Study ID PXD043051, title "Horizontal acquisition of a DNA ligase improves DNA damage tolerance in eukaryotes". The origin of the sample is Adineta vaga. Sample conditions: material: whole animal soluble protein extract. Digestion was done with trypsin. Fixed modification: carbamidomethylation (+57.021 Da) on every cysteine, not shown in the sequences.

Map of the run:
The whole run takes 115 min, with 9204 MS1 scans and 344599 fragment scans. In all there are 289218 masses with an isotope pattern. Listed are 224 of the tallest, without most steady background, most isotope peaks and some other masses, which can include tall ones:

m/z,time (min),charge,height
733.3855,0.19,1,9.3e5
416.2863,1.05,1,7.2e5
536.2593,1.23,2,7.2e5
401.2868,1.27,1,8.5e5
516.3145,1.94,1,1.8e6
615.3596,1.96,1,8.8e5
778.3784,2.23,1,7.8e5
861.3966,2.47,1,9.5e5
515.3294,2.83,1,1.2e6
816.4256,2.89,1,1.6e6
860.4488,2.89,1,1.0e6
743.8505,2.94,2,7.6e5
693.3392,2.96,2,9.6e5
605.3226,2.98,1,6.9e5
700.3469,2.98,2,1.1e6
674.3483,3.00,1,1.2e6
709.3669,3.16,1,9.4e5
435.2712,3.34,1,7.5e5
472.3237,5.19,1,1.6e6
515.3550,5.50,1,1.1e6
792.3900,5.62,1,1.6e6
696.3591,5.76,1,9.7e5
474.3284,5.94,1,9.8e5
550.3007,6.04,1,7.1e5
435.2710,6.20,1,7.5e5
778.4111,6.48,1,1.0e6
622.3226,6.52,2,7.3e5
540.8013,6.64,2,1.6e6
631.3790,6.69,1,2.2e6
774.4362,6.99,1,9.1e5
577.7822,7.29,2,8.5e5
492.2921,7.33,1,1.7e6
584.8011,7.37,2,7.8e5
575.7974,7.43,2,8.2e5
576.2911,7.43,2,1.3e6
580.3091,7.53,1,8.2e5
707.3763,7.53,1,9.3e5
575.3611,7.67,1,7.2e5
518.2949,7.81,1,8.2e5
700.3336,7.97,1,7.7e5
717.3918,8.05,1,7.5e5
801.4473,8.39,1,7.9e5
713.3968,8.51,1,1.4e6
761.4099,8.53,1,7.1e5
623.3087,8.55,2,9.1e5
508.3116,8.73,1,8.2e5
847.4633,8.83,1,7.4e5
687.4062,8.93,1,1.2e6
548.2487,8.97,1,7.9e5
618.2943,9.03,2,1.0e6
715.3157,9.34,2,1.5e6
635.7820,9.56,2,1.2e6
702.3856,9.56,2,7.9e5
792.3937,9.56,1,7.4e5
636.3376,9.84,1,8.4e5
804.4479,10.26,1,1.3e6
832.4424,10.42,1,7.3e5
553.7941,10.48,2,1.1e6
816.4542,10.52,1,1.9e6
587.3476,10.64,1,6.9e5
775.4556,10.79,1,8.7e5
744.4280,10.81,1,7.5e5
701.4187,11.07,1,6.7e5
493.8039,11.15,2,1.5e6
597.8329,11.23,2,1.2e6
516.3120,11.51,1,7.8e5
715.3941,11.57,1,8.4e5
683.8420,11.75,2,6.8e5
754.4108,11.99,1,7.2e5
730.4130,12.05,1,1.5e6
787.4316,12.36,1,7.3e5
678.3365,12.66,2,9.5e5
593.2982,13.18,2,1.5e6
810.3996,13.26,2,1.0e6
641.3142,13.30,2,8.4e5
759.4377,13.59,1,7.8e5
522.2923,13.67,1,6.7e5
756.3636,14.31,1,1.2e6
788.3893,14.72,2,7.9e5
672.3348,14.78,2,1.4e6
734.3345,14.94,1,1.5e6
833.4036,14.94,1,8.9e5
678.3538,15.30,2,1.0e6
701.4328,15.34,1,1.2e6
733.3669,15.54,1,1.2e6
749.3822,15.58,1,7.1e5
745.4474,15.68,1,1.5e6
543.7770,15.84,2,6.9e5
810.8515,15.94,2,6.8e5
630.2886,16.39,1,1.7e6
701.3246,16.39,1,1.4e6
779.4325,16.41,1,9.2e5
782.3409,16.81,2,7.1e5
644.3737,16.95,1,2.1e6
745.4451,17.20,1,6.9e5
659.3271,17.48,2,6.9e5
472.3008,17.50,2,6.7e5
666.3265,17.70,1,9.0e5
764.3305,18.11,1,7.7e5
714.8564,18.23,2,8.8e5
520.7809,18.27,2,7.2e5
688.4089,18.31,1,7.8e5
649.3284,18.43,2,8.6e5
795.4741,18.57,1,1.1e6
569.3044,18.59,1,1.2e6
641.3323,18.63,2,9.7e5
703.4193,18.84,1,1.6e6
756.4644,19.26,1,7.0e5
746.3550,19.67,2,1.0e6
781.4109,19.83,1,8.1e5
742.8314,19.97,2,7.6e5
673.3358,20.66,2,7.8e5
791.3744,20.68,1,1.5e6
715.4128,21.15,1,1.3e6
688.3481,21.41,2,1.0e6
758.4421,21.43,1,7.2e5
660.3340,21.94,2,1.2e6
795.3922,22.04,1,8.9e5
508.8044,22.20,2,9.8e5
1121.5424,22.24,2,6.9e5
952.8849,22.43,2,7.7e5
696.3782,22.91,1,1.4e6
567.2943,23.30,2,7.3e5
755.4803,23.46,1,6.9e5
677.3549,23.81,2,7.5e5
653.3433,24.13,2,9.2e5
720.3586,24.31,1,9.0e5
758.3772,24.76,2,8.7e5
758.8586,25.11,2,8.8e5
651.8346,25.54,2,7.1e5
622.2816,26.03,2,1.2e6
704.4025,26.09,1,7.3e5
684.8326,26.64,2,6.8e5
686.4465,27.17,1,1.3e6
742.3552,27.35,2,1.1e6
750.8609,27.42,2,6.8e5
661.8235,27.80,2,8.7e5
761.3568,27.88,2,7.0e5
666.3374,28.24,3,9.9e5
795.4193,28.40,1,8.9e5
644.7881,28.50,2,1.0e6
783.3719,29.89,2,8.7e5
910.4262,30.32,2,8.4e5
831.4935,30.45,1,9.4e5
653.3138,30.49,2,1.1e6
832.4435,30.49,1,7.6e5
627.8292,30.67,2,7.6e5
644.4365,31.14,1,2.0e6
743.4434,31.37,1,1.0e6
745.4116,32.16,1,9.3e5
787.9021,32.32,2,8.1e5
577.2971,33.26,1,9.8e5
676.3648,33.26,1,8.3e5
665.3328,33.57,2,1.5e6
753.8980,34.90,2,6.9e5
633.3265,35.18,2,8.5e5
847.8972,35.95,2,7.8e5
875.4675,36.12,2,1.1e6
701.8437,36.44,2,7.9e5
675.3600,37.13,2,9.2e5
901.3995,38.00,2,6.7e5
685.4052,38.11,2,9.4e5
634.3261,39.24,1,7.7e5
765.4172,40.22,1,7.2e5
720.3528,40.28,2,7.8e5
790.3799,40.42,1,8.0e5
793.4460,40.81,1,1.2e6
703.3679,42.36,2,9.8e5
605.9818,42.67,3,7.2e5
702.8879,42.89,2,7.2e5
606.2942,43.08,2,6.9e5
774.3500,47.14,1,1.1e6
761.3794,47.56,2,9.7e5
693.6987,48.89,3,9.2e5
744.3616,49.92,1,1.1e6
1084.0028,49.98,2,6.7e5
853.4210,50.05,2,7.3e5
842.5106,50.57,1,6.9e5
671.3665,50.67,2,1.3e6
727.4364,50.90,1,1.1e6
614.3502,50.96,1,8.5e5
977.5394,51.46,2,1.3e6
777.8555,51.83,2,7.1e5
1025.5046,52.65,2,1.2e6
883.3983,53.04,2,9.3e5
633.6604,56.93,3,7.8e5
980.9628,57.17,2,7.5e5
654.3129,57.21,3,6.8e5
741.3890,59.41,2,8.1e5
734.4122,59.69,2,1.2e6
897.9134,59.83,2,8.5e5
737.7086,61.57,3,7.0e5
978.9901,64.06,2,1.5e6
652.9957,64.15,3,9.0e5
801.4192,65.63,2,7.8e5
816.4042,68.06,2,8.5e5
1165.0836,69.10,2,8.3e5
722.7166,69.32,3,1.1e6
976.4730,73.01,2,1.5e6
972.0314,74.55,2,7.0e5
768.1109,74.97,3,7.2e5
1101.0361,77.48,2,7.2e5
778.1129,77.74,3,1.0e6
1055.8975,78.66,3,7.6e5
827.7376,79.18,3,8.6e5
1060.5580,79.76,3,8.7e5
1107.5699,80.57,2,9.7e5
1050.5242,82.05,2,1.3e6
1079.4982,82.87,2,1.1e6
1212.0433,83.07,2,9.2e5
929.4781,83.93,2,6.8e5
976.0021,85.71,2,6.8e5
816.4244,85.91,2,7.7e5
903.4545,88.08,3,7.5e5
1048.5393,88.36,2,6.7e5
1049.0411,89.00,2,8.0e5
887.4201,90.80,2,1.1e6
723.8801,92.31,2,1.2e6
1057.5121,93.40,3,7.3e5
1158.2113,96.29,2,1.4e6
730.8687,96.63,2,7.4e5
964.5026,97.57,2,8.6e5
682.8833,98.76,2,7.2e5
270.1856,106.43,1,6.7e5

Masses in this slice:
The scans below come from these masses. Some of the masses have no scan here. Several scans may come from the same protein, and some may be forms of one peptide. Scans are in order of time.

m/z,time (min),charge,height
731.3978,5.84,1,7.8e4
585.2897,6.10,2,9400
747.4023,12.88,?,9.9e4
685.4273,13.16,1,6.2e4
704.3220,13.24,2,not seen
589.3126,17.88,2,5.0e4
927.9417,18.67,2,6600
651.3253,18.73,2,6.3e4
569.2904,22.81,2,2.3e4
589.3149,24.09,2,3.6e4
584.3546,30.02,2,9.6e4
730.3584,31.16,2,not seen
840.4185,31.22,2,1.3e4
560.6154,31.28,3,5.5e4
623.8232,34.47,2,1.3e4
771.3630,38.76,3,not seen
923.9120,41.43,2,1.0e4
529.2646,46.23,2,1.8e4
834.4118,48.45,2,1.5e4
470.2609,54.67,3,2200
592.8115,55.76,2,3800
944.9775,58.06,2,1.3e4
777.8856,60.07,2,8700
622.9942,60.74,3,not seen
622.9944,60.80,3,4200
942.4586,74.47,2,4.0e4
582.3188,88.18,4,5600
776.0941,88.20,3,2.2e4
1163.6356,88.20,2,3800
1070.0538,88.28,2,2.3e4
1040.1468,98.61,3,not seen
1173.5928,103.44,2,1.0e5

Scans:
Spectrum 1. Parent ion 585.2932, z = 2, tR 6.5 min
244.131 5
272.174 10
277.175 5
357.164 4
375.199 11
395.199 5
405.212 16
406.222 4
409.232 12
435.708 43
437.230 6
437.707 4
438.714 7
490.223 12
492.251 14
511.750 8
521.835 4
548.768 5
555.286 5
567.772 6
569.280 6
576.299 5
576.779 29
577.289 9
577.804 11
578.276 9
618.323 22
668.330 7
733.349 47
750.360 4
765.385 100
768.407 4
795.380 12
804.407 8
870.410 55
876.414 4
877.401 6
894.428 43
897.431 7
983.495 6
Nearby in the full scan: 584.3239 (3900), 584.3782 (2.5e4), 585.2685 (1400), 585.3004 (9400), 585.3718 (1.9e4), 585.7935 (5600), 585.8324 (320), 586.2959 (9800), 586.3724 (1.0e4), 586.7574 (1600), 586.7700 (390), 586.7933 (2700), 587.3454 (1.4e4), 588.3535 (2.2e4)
Likeliest peptide: WLHDKDAER (very high, 98%)
Assigned peaks: 375.199 = y3, 490.223 = y4, 618.323 = y5, 733.349 = y6, 870.410 = y7, 435.708 = y7++, 983.495 = y8, 492.251 = y8++, 437.230 = b3, 795.380 = b6, 272.174 = a2, 409.232 = a3, 576.779 = parent-NH3++, 244.131 = DK internal

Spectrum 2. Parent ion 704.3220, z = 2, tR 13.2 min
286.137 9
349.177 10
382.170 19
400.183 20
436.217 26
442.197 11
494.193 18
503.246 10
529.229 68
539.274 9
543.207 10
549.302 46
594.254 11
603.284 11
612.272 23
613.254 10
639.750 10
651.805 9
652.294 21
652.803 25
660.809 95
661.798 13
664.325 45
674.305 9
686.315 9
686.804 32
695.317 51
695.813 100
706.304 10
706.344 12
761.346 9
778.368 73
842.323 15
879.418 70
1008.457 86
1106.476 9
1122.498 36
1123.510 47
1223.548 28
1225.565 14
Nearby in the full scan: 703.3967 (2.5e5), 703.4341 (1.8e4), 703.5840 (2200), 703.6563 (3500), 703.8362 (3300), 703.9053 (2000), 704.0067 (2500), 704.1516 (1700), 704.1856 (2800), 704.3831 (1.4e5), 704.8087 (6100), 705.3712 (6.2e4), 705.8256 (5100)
Likeliest peptide: SPTNETNDLSSSR (very high, 99%)
Assigned peaks: 349.177 = y3, 436.217 = y4, 549.302 = y5, 664.325 = y6, 778.368 = y7, 879.418 = y8, 1008.457 = y9, 1122.498 = y10, 1223.548 = y11, 612.272 = y11++, 660.809 = y12++, 286.137 = b3, 400.183 = b4, 529.229 = b5, 761.346 = y7-NH3, 603.284 = y11-H2O++, 651.805 = y12-H2O++, 652.294 = y12-NH3++, 382.170 = b4-H2O, 613.254 = b6-NH3, 842.323 = b8-NH3, 695.317 = parent-H2O++, 695.813 = parent-NH3++, 1123.510 = y10 isotope

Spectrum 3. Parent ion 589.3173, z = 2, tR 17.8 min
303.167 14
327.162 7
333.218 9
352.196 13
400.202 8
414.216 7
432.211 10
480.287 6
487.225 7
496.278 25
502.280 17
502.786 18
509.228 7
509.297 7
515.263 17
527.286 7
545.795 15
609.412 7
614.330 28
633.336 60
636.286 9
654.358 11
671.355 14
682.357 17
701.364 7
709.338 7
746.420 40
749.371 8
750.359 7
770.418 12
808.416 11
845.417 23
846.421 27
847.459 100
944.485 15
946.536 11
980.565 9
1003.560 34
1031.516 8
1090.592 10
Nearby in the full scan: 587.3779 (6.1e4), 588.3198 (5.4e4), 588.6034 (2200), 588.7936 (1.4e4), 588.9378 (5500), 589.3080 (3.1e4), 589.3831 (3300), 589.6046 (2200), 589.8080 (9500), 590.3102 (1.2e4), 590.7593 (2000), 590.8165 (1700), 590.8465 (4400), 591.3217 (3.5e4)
Likeliest peptide: SSGVTLHYVSK (high, 90%)
Assigned peaks: 333.218 = y3, 496.278 = y4, 633.336 = y5, 746.420 = y6, 946.536 = y8, 1003.560 = y9, 502.280 = y9++, 1090.592 = y10, 545.795 = y10++, 432.211 = b5, 682.357 = b7, 845.417 = b8, 944.485 = b9, 1031.516 = b10, 527.286 = b6-H2O, 654.358 = a7, 352.196 = TLH internal, 400.202 = HYV internal, 414.216 = LHY internal, 515.263 = TLHY internal, 502.786 = y9++ isotope

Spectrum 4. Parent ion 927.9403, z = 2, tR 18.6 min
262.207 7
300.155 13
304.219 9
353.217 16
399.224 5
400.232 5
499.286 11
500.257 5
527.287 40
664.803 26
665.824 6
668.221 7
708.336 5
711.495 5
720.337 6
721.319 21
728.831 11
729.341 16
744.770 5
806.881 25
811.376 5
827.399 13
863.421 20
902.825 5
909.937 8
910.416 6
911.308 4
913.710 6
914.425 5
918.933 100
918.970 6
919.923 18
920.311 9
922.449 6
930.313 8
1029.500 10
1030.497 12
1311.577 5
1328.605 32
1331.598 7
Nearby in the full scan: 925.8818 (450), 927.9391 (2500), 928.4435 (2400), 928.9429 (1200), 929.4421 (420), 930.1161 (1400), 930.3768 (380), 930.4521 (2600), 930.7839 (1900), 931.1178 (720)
Likeliest peptide: unidentified

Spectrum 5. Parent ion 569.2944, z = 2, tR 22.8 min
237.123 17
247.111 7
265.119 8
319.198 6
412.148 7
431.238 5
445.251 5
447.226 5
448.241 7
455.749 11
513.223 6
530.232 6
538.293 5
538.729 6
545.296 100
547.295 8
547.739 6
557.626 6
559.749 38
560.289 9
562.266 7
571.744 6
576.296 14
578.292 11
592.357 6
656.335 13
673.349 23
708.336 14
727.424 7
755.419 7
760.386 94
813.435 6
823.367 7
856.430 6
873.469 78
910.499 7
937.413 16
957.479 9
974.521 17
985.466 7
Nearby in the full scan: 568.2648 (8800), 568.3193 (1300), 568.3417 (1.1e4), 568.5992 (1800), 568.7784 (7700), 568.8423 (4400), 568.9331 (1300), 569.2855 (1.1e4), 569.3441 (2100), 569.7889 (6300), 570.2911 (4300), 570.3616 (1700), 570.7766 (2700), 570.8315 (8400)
Likeliest peptide: unidentified

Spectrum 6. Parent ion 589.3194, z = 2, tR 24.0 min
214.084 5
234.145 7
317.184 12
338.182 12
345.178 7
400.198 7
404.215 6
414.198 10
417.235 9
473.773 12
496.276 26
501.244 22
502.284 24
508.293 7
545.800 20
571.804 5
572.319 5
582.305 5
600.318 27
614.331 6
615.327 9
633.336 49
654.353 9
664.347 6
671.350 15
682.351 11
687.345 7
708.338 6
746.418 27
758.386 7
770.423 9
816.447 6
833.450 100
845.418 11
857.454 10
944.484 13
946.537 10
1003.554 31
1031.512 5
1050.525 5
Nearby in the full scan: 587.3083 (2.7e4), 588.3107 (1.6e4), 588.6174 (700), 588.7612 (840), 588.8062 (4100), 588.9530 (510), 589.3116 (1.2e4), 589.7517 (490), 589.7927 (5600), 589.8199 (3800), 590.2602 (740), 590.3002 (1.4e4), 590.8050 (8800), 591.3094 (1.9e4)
Likeliest peptide: SSGISLHYVSK (very high, 99%)
Assigned peaks: 234.145 = y2, 496.276 = y4, 633.336 = y5, 746.418 = y6, 833.450 = y7, 417.235 = y7++, 946.537 = y8, 473.773 = y8++, 1003.554 = y9, 502.284 = y9++, 545.800 = y10++, 345.178 = b4, 682.351 = b7, 845.418 = b8, 944.484 = b9, 1031.512 = b10, 615.327 = y5-H2O, 214.084 = b3-H2O, 414.198 = b5-H2O, 664.347 = b7-H2O, 317.184 = a4, 654.353 = a7, 338.182 = SLH internal, 400.198 = HYV internal, 501.244 = SLHY internal

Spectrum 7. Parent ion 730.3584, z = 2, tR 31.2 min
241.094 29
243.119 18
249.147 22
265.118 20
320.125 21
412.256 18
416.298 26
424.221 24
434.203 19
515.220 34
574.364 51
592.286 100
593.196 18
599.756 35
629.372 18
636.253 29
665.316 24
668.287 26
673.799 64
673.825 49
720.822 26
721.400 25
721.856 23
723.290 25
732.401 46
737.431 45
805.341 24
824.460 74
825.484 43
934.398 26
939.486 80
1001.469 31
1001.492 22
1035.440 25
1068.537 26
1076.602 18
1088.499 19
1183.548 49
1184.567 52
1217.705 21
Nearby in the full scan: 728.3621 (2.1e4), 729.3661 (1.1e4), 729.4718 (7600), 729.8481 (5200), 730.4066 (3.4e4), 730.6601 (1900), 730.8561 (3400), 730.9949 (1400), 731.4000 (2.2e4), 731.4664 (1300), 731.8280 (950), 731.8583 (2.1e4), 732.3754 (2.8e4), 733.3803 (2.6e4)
Likeliest peptide: LYDDDTYSALRK (high, 90%)
Assigned peaks: 416.298 = y3, 574.364 = y5, 737.431 = y6, 1068.537 = y9, 1183.548 = y10, 592.286 = y10++, 673.825 = y11++, 723.290 = b6, 721.856 = parent-NH3++

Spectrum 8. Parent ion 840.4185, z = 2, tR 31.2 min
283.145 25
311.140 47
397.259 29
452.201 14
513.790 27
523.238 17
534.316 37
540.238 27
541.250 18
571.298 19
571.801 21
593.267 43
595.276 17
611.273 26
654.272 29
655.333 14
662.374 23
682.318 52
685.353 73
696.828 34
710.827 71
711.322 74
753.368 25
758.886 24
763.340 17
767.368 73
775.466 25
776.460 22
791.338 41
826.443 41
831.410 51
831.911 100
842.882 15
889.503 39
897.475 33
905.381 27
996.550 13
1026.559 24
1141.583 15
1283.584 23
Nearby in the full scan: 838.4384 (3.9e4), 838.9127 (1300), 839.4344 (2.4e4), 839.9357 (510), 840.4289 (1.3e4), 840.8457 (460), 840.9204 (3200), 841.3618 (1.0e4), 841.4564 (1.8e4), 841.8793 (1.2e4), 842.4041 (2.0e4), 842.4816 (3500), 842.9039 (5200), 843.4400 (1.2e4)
Likeliest peptide: YFIDDHNLQHHLK (very high, 99%)
Assigned peaks: 397.259 = y3, 534.316 = y4, 662.374 = y5, 775.466 = y6, 889.503 = y7, 1026.559 = y8, 513.790 = y8++, 1141.583 = y9, 571.298 = y9++, 685.353 = y11++, 758.886 = y12++, 311.140 = b2, 654.272 = b5, 791.338 = b6, 905.381 = b7, 1283.584 = b10, 710.827 = b11++, 767.368 = b12++, 283.145 = a2, 763.340 = a6, 831.410 = parent-H2O++, 831.911 = parent-NH3++, 571.801 = y9++ isotope, 711.322 = b11++ isotope

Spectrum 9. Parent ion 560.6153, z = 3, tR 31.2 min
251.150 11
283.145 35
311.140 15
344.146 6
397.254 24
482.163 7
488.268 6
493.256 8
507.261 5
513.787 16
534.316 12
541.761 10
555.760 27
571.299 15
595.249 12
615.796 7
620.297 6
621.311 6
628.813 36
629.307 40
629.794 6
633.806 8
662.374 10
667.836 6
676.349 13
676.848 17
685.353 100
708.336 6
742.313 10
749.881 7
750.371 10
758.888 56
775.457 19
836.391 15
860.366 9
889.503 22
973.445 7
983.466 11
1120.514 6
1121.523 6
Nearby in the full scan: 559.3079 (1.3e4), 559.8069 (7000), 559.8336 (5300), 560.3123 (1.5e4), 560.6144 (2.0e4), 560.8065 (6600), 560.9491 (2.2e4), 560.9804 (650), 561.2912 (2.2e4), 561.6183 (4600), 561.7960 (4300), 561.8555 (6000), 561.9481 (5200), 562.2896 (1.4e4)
Same neutral mass as scan 8, in a different charge state and at about the same time. Shared peaks include that scan's y4, y5, y6, y7, y8++, y9++, y11++ and y12++.
Likeliest peptide: YFIDDHNLQHHLK (very high, 99%)
Assigned peaks: 397.254 = y3, 534.316 = y4, 662.374 = y5, 775.457 = y6, 889.503 = y7, 513.787 = y8++, 571.299 = y9++, 628.813 = y10++, 685.353 = y11++, 758.888 = y12++, 311.140 = b2, 620.297 = y10-NH3++, 676.349 = y11-H2O++, 749.881 = y12-H2O++, 750.371 = y12-NH3++, 283.145 = a2, 251.150 = HL internal, 344.146 = IDD internal, 482.163 = DDHN internal, 493.256 = HNLQ internal, 676.848 = y11-H2O++ isotope

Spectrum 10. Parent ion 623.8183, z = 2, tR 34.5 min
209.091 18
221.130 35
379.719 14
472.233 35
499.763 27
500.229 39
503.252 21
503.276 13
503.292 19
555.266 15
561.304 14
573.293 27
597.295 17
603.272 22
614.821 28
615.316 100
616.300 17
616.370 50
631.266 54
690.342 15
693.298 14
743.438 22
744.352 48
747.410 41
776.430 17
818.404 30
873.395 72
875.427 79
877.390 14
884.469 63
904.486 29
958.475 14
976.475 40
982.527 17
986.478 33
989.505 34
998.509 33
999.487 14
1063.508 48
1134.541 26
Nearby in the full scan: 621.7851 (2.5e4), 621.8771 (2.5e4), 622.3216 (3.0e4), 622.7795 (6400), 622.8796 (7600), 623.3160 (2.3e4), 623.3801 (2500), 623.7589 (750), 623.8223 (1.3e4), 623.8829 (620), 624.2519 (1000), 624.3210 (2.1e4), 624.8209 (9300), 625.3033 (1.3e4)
Likeliest peptide: TFNHMLELNK (very high, 99%)
Assigned peaks: 503.276 = y4, 616.370 = y5, 747.410 = y6, 884.469 = y7, 998.509 = y8, 499.763 = y8++, 573.293 = y9++, 500.229 = b4, 631.266 = b5, 744.352 = b6, 873.395 = b7, 986.478 = b8, 221.130 = a2, 472.233 = a4, 603.272 = a5, 614.821 = parent-H2O++

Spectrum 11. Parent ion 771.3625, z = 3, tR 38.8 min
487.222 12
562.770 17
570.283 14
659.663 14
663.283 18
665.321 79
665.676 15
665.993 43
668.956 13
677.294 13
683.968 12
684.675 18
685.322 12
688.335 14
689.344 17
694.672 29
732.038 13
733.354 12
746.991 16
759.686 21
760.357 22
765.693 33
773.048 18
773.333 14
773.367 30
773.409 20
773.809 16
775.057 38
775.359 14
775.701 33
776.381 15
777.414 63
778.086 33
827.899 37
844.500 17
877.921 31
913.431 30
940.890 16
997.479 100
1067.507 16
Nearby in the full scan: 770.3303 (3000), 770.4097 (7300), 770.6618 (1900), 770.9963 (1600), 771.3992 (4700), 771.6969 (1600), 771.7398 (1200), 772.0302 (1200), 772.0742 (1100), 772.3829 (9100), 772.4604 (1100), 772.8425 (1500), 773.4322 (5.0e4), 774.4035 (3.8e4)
Likeliest peptide: no peptide assigned

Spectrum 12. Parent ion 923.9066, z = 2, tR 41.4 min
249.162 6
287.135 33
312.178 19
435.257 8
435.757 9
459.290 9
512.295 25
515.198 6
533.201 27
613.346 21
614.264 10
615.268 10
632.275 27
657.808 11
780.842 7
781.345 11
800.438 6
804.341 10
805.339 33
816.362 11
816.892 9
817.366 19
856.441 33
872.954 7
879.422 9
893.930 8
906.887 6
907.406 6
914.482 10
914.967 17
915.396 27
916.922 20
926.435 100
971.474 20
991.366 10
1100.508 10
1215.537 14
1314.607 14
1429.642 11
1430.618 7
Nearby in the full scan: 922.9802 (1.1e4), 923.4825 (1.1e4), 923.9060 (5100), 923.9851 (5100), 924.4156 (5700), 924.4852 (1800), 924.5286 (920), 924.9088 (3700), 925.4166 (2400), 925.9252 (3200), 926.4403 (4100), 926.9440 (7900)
Likeliest peptide: SQAMDVDEDGWTTVHR (very high, 99%)
Assigned peaks: 312.178 = y2, 512.295 = y4, 613.346 = y5, 856.441 = y7, 971.474 = y8, 1100.508 = y9, 1215.537 = y10, 1314.607 = y11, 657.808 = y11++, 1429.642 = y12, 780.842 = y13++, 816.362 = y14++, 287.135 = b3, 533.201 = b5, 632.275 = b6, 991.366 = b9, 515.198 = b5-H2O, 614.264 = b6-H2O, 915.396 = parent-NH3++, 781.345 = y13++ isotope

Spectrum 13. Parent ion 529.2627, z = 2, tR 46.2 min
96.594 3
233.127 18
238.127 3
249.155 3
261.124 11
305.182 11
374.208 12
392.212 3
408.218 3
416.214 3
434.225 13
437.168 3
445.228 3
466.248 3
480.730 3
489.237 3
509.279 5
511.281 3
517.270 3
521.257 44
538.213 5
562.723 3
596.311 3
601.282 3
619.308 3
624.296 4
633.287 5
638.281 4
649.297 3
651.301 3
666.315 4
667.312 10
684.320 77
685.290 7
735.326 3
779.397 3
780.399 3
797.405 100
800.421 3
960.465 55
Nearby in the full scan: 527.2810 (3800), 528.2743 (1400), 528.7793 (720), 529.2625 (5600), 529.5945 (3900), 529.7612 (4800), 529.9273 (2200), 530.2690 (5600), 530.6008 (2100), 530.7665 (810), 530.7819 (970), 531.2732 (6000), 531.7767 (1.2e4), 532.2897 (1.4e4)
Likeliest peptide: M(+15.99)LLYSVCR (moderate, 70%)
Assigned peaks: 434.225 = y3, 521.257 = y4, 684.320 = y5, 797.405 = y6, 261.124 = b2, 374.208 = b3, 624.296 = b5, 416.214 = y3-H2O, 666.315 = y5-H2O, 779.397 = y6-H2O

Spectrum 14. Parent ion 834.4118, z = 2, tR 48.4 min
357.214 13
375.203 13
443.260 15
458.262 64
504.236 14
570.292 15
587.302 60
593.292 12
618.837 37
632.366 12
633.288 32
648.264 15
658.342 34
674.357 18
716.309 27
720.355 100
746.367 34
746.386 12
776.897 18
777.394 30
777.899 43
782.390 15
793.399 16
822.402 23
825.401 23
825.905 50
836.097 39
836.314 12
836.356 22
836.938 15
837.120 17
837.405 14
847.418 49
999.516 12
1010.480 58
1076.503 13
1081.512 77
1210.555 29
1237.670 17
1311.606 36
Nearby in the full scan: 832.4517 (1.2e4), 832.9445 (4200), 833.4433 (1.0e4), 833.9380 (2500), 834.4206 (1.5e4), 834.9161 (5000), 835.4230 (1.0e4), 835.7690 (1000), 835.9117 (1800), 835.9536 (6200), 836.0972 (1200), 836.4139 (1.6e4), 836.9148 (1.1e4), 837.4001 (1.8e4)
Likeliest peptide: DLKTEAYTLEEAER (very high, 99%)
Assigned peaks: 375.203 = y3, 504.236 = y4, 633.288 = y5, 746.367 = y6, 847.418 = y7, 1010.480 = y8, 1081.512 = y9, 1210.555 = y10, 1311.606 = y11, 720.355 = y12++, 776.897 = y13++, 357.214 = b3, 458.262 = b4, 587.302 = b5, 658.342 = b6, 825.401 = parent-H2O++, 825.905 = parent-NH3++, 777.394 = y13++ isotope, 777.899 = y13++ 2nd isotope

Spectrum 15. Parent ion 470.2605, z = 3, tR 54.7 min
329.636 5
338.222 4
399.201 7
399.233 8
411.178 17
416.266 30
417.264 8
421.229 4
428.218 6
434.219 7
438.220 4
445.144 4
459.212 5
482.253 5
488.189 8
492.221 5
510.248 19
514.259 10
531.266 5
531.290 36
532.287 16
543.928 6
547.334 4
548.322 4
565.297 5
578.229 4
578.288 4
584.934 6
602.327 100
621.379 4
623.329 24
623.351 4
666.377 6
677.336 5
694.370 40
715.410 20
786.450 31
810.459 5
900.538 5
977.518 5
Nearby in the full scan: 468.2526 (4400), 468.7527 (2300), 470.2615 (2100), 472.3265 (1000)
Likeliest peptide: WSHVLALADQLR (very high, 99%)
Assigned peaks: 416.266 = y3, 531.290 = y4, 602.327 = y5, 715.410 = y6, 786.450 = y7, 411.178 = b3, 510.248 = b4, 623.329 = b5, 694.370 = b6, 399.233 = y3-NH3, 514.259 = y4-NH3, 482.253 = a4, 666.377 = a6, 428.218 = LADQ internal

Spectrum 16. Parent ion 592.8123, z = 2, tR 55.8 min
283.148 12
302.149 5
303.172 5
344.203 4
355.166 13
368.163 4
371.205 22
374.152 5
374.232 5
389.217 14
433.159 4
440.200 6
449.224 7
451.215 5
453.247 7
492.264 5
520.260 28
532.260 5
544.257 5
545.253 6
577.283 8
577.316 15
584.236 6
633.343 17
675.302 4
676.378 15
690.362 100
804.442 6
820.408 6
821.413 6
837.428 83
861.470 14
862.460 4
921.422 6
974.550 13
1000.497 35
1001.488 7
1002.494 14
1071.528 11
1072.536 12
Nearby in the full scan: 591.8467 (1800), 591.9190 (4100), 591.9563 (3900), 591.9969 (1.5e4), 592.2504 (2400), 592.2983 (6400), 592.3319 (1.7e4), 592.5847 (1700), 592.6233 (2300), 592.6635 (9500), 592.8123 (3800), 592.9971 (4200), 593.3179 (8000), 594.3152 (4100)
Likeliest peptide: LAFYGLMQNK (high, 95%)
Assigned peaks: 389.217 = y3, 520.260 = y4, 633.343 = y5, 690.362 = y6, 1000.497 = y8, 1071.528 = y9, 371.205 = y3-H2O, 368.163 = FYG internal, 374.152 = MQN internal, 1072.536 = y9 isotope

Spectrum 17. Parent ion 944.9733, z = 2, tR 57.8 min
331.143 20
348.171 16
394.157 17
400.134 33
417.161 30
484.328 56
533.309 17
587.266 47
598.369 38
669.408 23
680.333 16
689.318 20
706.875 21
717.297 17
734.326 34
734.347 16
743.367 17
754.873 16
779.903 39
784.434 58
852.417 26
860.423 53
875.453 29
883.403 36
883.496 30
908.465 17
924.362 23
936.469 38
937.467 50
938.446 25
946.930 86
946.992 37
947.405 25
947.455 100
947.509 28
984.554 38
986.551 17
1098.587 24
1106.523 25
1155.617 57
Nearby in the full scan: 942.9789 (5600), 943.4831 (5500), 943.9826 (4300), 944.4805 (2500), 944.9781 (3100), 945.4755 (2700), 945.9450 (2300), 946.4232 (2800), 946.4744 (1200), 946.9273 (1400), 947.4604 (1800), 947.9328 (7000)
Likeliest peptide: GICQQFGNTVDANPVLR (very high, 99%)
Assigned peaks: 484.328 = y4, 598.369 = y5, 669.408 = y6, 784.434 = y7, 883.496 = y8, 984.554 = y9, 1098.587 = y10, 1155.617 = y11, 779.903 = y14++, 331.143 = b3, 587.266 = b5, 734.326 = b6, 706.875 = y13-H2O++, 717.297 = b6-NH3, 936.469 = parent-NH3++

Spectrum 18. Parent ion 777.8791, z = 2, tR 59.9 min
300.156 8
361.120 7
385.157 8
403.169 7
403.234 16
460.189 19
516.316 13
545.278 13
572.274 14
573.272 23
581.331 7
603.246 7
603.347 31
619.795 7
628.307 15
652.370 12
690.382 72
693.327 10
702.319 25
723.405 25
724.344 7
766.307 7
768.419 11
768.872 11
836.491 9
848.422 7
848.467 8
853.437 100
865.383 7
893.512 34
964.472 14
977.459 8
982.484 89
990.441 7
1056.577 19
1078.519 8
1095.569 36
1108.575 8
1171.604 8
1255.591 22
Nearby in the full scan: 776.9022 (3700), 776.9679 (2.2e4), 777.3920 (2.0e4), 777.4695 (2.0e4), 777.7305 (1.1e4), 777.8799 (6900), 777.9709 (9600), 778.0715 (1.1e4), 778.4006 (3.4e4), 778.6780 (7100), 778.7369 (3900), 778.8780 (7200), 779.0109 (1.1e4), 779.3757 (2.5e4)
Likeliest peptide: VAECLEYSSLLDR (very high, 99%)
Assigned peaks: 403.234 = y3, 516.316 = y4, 603.347 = y5, 690.382 = y6, 853.437 = y7, 982.484 = y8, 1095.569 = y9, 1255.591 = y10, 628.307 = y10++, 300.156 = b3, 460.189 = b4, 573.272 = b5, 702.319 = b6, 865.383 = b7, 964.472 = y8-H2O, 619.795 = y10-NH3++, 545.278 = a5, 768.872 = parent-H2O++, 361.120 = AEC internal, 385.157 = ECL-H2O internal, 403.169 = ECL internal

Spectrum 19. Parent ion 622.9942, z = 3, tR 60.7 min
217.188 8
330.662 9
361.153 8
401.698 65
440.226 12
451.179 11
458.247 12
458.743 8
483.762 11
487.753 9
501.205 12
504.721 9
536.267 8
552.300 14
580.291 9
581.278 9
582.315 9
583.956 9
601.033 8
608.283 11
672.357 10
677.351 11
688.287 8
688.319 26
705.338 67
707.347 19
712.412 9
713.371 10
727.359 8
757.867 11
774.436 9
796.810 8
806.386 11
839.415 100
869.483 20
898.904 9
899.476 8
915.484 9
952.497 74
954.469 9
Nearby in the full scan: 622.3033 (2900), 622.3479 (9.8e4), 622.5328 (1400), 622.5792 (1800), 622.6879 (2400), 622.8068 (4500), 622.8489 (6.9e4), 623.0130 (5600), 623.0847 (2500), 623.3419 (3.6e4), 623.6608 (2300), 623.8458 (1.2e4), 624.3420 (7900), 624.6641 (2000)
Likeliest peptide: MSKPFNPLLGETYELK (high, 90%)
Assigned peaks: 552.300 = y4, 839.415 = y7, 952.497 = y8, 705.338 = b6, 401.698 = b7++, 915.484 = b8, 458.247 = b8++, 688.319 = b6-NH3, 451.179 = GETY internal

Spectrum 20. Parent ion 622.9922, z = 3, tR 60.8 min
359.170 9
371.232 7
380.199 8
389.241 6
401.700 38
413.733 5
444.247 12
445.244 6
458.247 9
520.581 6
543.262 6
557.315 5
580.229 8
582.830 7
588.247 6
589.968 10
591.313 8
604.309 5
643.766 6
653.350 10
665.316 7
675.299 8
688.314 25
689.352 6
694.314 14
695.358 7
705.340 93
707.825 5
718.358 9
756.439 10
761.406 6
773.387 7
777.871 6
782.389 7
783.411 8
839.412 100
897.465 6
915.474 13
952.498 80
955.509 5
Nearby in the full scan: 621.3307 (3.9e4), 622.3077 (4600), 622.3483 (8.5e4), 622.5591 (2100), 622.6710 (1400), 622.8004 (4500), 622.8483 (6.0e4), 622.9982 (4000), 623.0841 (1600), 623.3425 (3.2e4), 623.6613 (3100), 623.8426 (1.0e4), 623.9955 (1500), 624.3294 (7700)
The same precursor as scan 19 and at about the same time. Shared peaks include scan 19's b6, b7++, b8, b8++, y7 and y8.
Likeliest peptide: MSKPFNPLLGETYELK (high, 90%)
Assigned peaks: 389.241 = y3, 653.350 = y5, 782.389 = y6, 839.412 = y7, 952.498 = y8, 705.340 = b6, 401.700 = b7++, 915.474 = b8, 458.247 = b8++, 371.232 = y3-H2O, 688.314 = b6-NH3, 897.465 = b8-H2O, 359.170 = PFN internal

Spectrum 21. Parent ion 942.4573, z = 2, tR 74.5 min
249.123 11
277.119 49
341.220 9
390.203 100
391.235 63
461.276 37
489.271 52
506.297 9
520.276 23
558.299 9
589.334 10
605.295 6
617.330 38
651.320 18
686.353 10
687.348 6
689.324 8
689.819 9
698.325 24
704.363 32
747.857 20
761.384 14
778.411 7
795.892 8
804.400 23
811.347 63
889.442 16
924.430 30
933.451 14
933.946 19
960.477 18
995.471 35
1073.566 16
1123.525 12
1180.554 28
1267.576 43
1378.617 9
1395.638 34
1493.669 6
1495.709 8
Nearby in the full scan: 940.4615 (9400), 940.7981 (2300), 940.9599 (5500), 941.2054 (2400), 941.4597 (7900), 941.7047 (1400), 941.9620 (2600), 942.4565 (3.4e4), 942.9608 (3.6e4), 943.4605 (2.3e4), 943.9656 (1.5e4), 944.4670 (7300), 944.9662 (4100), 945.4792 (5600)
Likeliest peptide: no confident match

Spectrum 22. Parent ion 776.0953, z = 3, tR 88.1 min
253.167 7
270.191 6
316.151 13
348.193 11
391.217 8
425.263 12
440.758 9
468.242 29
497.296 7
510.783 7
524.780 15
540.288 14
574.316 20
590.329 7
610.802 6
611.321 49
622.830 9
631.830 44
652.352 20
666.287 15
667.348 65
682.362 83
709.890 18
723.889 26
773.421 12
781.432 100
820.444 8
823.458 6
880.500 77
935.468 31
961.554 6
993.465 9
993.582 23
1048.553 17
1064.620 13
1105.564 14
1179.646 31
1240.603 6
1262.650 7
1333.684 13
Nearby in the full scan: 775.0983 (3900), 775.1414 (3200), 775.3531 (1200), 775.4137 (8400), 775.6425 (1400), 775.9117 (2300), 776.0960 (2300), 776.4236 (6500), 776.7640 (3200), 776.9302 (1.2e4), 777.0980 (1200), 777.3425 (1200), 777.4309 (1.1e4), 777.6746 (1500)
Likeliest peptide: (+27.99)-IKPGNNPADLVDAVIVAADHLR (low, 45%); alternatively (+27.99)-IKPGNNPADLVDAIVVAADHLR (very low, 25%)
Assigned peaks, taking the likeliest candidate: 425.263 = y3, 540.288 = y4, 611.321 = y5, 682.362 = y6, 781.432 = y7, 391.217 = y7++, 993.582 = y9, 497.296 = y9++, 1064.620 = y10, 1179.646 = y11, 590.329 = y11++, 652.352 = b6, 820.444 = b8, 935.468 = b9, 468.242 = b9++, 1048.553 = b10, 524.780 = b10++, 574.316 = b11++, 1262.650 = b12, 631.830 = b12++, 1333.684 = b13, 667.348 = b13++, 773.421 = b15++, 622.830 = b12-H2O++

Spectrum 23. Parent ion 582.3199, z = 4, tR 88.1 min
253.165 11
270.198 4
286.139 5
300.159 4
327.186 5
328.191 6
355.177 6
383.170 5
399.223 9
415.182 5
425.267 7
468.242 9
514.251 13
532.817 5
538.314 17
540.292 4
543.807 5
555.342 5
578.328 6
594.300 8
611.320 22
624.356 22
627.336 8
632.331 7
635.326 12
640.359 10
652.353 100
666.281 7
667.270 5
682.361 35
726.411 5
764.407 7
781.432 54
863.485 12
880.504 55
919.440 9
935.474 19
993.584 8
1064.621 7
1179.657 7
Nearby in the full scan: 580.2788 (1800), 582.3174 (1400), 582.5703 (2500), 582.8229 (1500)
Likeliest peptide: (+27.99)-IKPGNNPADLVDAVIVAADHLR (very low, 35%)
Assigned peaks: 425.267 = y3, 540.292 = y4, 611.320 = y5, 682.361 = y6, 781.432 = y7, 993.584 = y9, 1064.621 = y10, 532.817 = y10++, 1179.657 = y11, 652.353 = b6, 935.474 = b9, 594.300 = y5-NH3, 764.407 = y7-NH3, 635.326 = b6-NH3, 286.139 = VDA internal, 300.159 = ADL internal, 328.191 = DLV internal, 383.170 = PGNN internal, 399.223 = ADLV internal

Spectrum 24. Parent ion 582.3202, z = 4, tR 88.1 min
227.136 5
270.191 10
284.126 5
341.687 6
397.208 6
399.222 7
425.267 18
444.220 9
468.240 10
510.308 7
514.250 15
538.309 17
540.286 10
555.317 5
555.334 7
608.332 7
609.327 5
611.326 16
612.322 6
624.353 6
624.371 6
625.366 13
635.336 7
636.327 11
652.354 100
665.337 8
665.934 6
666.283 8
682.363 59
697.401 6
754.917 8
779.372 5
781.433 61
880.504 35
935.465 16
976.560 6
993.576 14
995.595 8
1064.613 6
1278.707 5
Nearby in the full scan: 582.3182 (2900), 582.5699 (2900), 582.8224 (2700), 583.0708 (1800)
Likeliest peptide: (+27.99)-IKPGNNPADLVDAVIVAADHLR (high, 85%)
Assigned peaks: 425.267 = y3, 540.286 = y4, 611.326 = y5, 682.363 = y6, 341.687 = y6++, 781.433 = y7, 993.576 = y9, 1064.613 = y10, 1278.707 = y12, 538.309 = b5, 652.354 = b6, 935.465 = b9, 468.240 = b9++, 270.191 = y2-H2O, 665.337 = y6-NH3, 976.560 = y9-NH3, 510.308 = a5, 284.126 = PAD internal, 397.208 = PADL internal, 399.222 = ADLV internal

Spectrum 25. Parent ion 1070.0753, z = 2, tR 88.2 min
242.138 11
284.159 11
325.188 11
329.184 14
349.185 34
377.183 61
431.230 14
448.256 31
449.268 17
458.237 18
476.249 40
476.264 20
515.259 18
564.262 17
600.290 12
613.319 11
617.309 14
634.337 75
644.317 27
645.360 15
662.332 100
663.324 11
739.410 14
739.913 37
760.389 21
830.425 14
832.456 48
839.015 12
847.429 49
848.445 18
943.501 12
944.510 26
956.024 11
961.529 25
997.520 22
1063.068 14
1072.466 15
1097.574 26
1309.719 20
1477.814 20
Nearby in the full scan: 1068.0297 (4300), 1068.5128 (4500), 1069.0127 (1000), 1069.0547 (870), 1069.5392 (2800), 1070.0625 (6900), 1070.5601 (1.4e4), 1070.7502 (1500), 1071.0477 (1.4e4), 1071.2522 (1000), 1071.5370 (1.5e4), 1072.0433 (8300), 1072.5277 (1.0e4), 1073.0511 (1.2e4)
Likeliest peptide: TGAFVWPALVHIMAQEQLK (low, 45%); alternatively TGAFVWPAIVHIMAQEQLK (low, 45%)
Assigned peaks, taking the likeliest candidate: 645.360 = y5, 847.429 = y7, 1097.574 = y9, 1309.719 = y11, 1477.814 = y13, 739.410 = y13++, 832.456 = y14++, 377.183 = b4, 476.249 = b5, 662.332 = b6, 830.425 = b8, 943.501 = b9, 458.237 = b5-H2O, 644.317 = b6-H2O, 349.185 = a4, 448.256 = a5, 634.337 = a6

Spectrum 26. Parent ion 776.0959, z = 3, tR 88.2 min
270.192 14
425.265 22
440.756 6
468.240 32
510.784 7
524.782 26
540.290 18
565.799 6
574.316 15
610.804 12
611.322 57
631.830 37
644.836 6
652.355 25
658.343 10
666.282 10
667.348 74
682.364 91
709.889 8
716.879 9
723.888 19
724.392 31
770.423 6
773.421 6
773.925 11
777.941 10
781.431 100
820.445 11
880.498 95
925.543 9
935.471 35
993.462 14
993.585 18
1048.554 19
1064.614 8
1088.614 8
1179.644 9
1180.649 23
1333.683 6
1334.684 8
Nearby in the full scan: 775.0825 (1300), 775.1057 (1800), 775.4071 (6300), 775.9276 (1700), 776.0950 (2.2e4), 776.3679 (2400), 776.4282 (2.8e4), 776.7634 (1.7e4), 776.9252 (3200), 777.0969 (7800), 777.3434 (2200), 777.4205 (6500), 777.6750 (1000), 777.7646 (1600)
Same neutral mass as scan 24, at another charge and at about the same time. Shared peaks include scan 24's b9++, y3, y4, y5, y6, y7, y9 and y10.
Likeliest peptide: (+27.99)-IKPGNNPADLVDAVIVAADHLR (low, 60%)
Assigned peaks: 425.265 = y3, 540.290 = y4, 611.322 = y5, 682.364 = y6, 781.431 = y7, 993.585 = y9, 1064.614 = y10, 1179.644 = y11, 652.355 = b6, 820.445 = b8, 935.471 = b9, 468.240 = b9++, 1048.554 = b10, 524.782 = b10++, 574.316 = b11++, 631.830 = b12++, 1333.683 = b13, 667.348 = b13++, 716.879 = b14++, 773.421 = b15++, 270.192 = y2-H2O, 565.799 = b11-NH3++, 658.343 = b13-H2O++, 770.423 = parent-NH3+++, 1334.684 = b13 isotope

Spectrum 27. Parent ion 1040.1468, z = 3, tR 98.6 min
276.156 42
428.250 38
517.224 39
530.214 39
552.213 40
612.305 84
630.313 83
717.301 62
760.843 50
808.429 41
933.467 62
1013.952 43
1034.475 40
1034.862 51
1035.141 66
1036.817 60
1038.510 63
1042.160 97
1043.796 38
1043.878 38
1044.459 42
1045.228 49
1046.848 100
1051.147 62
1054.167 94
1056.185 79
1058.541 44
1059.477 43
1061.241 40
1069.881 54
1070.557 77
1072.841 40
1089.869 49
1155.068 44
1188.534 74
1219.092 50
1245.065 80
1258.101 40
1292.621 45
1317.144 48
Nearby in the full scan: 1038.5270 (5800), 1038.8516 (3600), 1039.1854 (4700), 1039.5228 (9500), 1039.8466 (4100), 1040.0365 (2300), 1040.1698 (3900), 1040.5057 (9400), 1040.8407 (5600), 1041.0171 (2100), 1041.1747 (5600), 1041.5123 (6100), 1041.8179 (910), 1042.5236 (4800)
Likeliest peptide: none found

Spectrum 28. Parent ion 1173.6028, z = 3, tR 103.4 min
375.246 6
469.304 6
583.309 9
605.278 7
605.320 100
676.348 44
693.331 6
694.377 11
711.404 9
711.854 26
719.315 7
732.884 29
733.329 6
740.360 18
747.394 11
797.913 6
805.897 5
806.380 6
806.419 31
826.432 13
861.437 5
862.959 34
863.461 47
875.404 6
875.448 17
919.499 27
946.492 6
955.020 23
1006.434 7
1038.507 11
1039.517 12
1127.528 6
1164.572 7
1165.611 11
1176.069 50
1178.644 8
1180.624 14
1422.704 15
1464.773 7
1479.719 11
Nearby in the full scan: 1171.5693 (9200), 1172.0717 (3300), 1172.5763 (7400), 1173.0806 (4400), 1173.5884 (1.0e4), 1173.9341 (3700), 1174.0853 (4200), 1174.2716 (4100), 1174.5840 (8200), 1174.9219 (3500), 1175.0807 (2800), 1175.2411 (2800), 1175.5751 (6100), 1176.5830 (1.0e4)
Likeliest peptide: LLIENQDPIEADIFILAMGPWTYQAAPWFR (high, 90%)
Assigned peaks: 605.320 = y4, 676.348 = y5, 747.394 = y6, 875.448 = y7, 1038.507 = y8, 1422.704 = y11, 711.854 = y11++, 1479.719 = y12, 740.360 = y12++, 805.897 = y13++, 469.304 = b4, 711.404 = b6, 826.432 = b7, 1165.611 = b10, 1464.773 = b13, 694.377 = b6-NH3, 1039.517 = y8 isotope

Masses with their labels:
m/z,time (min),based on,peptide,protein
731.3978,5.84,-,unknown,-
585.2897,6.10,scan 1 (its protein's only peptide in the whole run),WLHDKDAER,Coiled-coil domain-containing protein 181 (A0A815E2Q1) (rests on one peptide)
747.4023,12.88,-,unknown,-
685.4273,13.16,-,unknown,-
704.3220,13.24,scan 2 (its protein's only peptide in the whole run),SPTNETNDLSSSR,Uncharacterized protein (A0A814CV16) (rests on one peptide)
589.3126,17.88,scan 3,SSGVTLHYVSK,-
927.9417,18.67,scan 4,unknown,-
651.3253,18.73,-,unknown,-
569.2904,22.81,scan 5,unknown,-
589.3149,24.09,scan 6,SSGISLHYVSK,AB hydrolase-1 domain-containing protein (A0A814D5B3)
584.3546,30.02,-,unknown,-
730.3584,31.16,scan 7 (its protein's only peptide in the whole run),LYDDDTYSALRK,Translocon-associated protein subunit delta (A0A819KZW2) (rests on one peptide)
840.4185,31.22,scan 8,YFIDDHNLQHHLK,C2H2-type domain-containing protein (A0A814UI28)
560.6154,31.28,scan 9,YFIDDHNLQHHLK,C2H2-type domain-containing protein (A0A814UI28)
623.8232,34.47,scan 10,TFNHMLELNK,Uncharacterized protein (A0A814XN46)
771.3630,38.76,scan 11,unknown,-
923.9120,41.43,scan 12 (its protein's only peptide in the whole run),SQAMDVDEDGWTTVHR,Pre-rRNA-processing protein TSR2 homolog (A0A818NEC7) (rests on one peptide)
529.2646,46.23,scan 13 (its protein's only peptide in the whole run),M(+15.99)LLYSVCR (uncertain),"alpha-mannosidase (A0A815HR81), if the peptide is right (rests on one peptide)"
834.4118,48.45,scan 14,DLKTEAYTLEEAER,C2H2-type domain-containing protein (A0A814UI28)
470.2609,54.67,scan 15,WSHVLALADQLR,Uncharacterized protein (A0A814XN46)
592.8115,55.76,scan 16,LAFYGLMQNK,Alpha-type protein kinase domain-containing protein (A0A816D3E1)
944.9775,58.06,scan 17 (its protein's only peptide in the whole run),GICQQFGNTVDANPVLR,Alpha/beta hydrolase domain-containing protein (A0A814QNH8) (rests on one peptide)
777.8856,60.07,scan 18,VAECLEYSSLLDR,Oxysterol-binding protein (A0A814BA44)
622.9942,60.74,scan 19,MSKPFNPLLGETYELK,Oxysterol-binding protein (A0A814BA44)
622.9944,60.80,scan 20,MSKPFNPLLGETYELK,Oxysterol-binding protein (A0A814BA44)
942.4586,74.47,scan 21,unknown,-
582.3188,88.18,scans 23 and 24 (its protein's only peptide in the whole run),(+27.99)-IKPGNNPADLVDAVIVAADHLR,VWFA domain-containing protein (A0A813UG92) (rests on one peptide)
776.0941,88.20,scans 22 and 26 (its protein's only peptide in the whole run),(+27.99)-IKPGNNPADLVDAVIVAADHLR (uncertain),"VWFA domain-containing protein (A0A813UG92), if the peptide is right (rests on one peptide)"
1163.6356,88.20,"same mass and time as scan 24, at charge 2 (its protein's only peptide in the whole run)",(+27.99)-IKPGNNPADLVDAVIVAADHLR,VWFA domain-containing protein (A0A813UG92) (rests on one peptide)
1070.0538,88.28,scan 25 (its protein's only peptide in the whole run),TGAFVWPALVHIMAQEQLK (I or L uncertain),RNA helicase (A0A814C5X6) (rests on one peptide)
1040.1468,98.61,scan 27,unknown,-
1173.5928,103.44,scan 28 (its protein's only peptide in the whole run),LLIENQDPIEADIFILAMGPWTYQAAPWFR,FAD dependent oxidoreductase domain-containing protein (A0A814MXR4) (rests on one peptide)

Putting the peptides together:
- Scans 8, 9 and 14: 2 peptides of C2H2-type domain-containing protein (EDS130_LOCUS23908, A0A814UI28, Adineta ricciae). These scans cover residues 69-81 and 91-104 of its 143 residues.
- Scans 10 and 15: 2 peptides of Uncharacterized protein (EDS130_LOCUS26305, A0A814XN46, Adineta ricciae). These scans cover residues 44-55 and 120-129 of its 268 residues.
- Scans 18, 19 and 20: 2 peptides of Oxysterol-binding protein (XAT740_LOCUS9208, A0A814BA44, Adineta ricciae). These scans cover residues 55-67 and 96-111 of its 457 residues.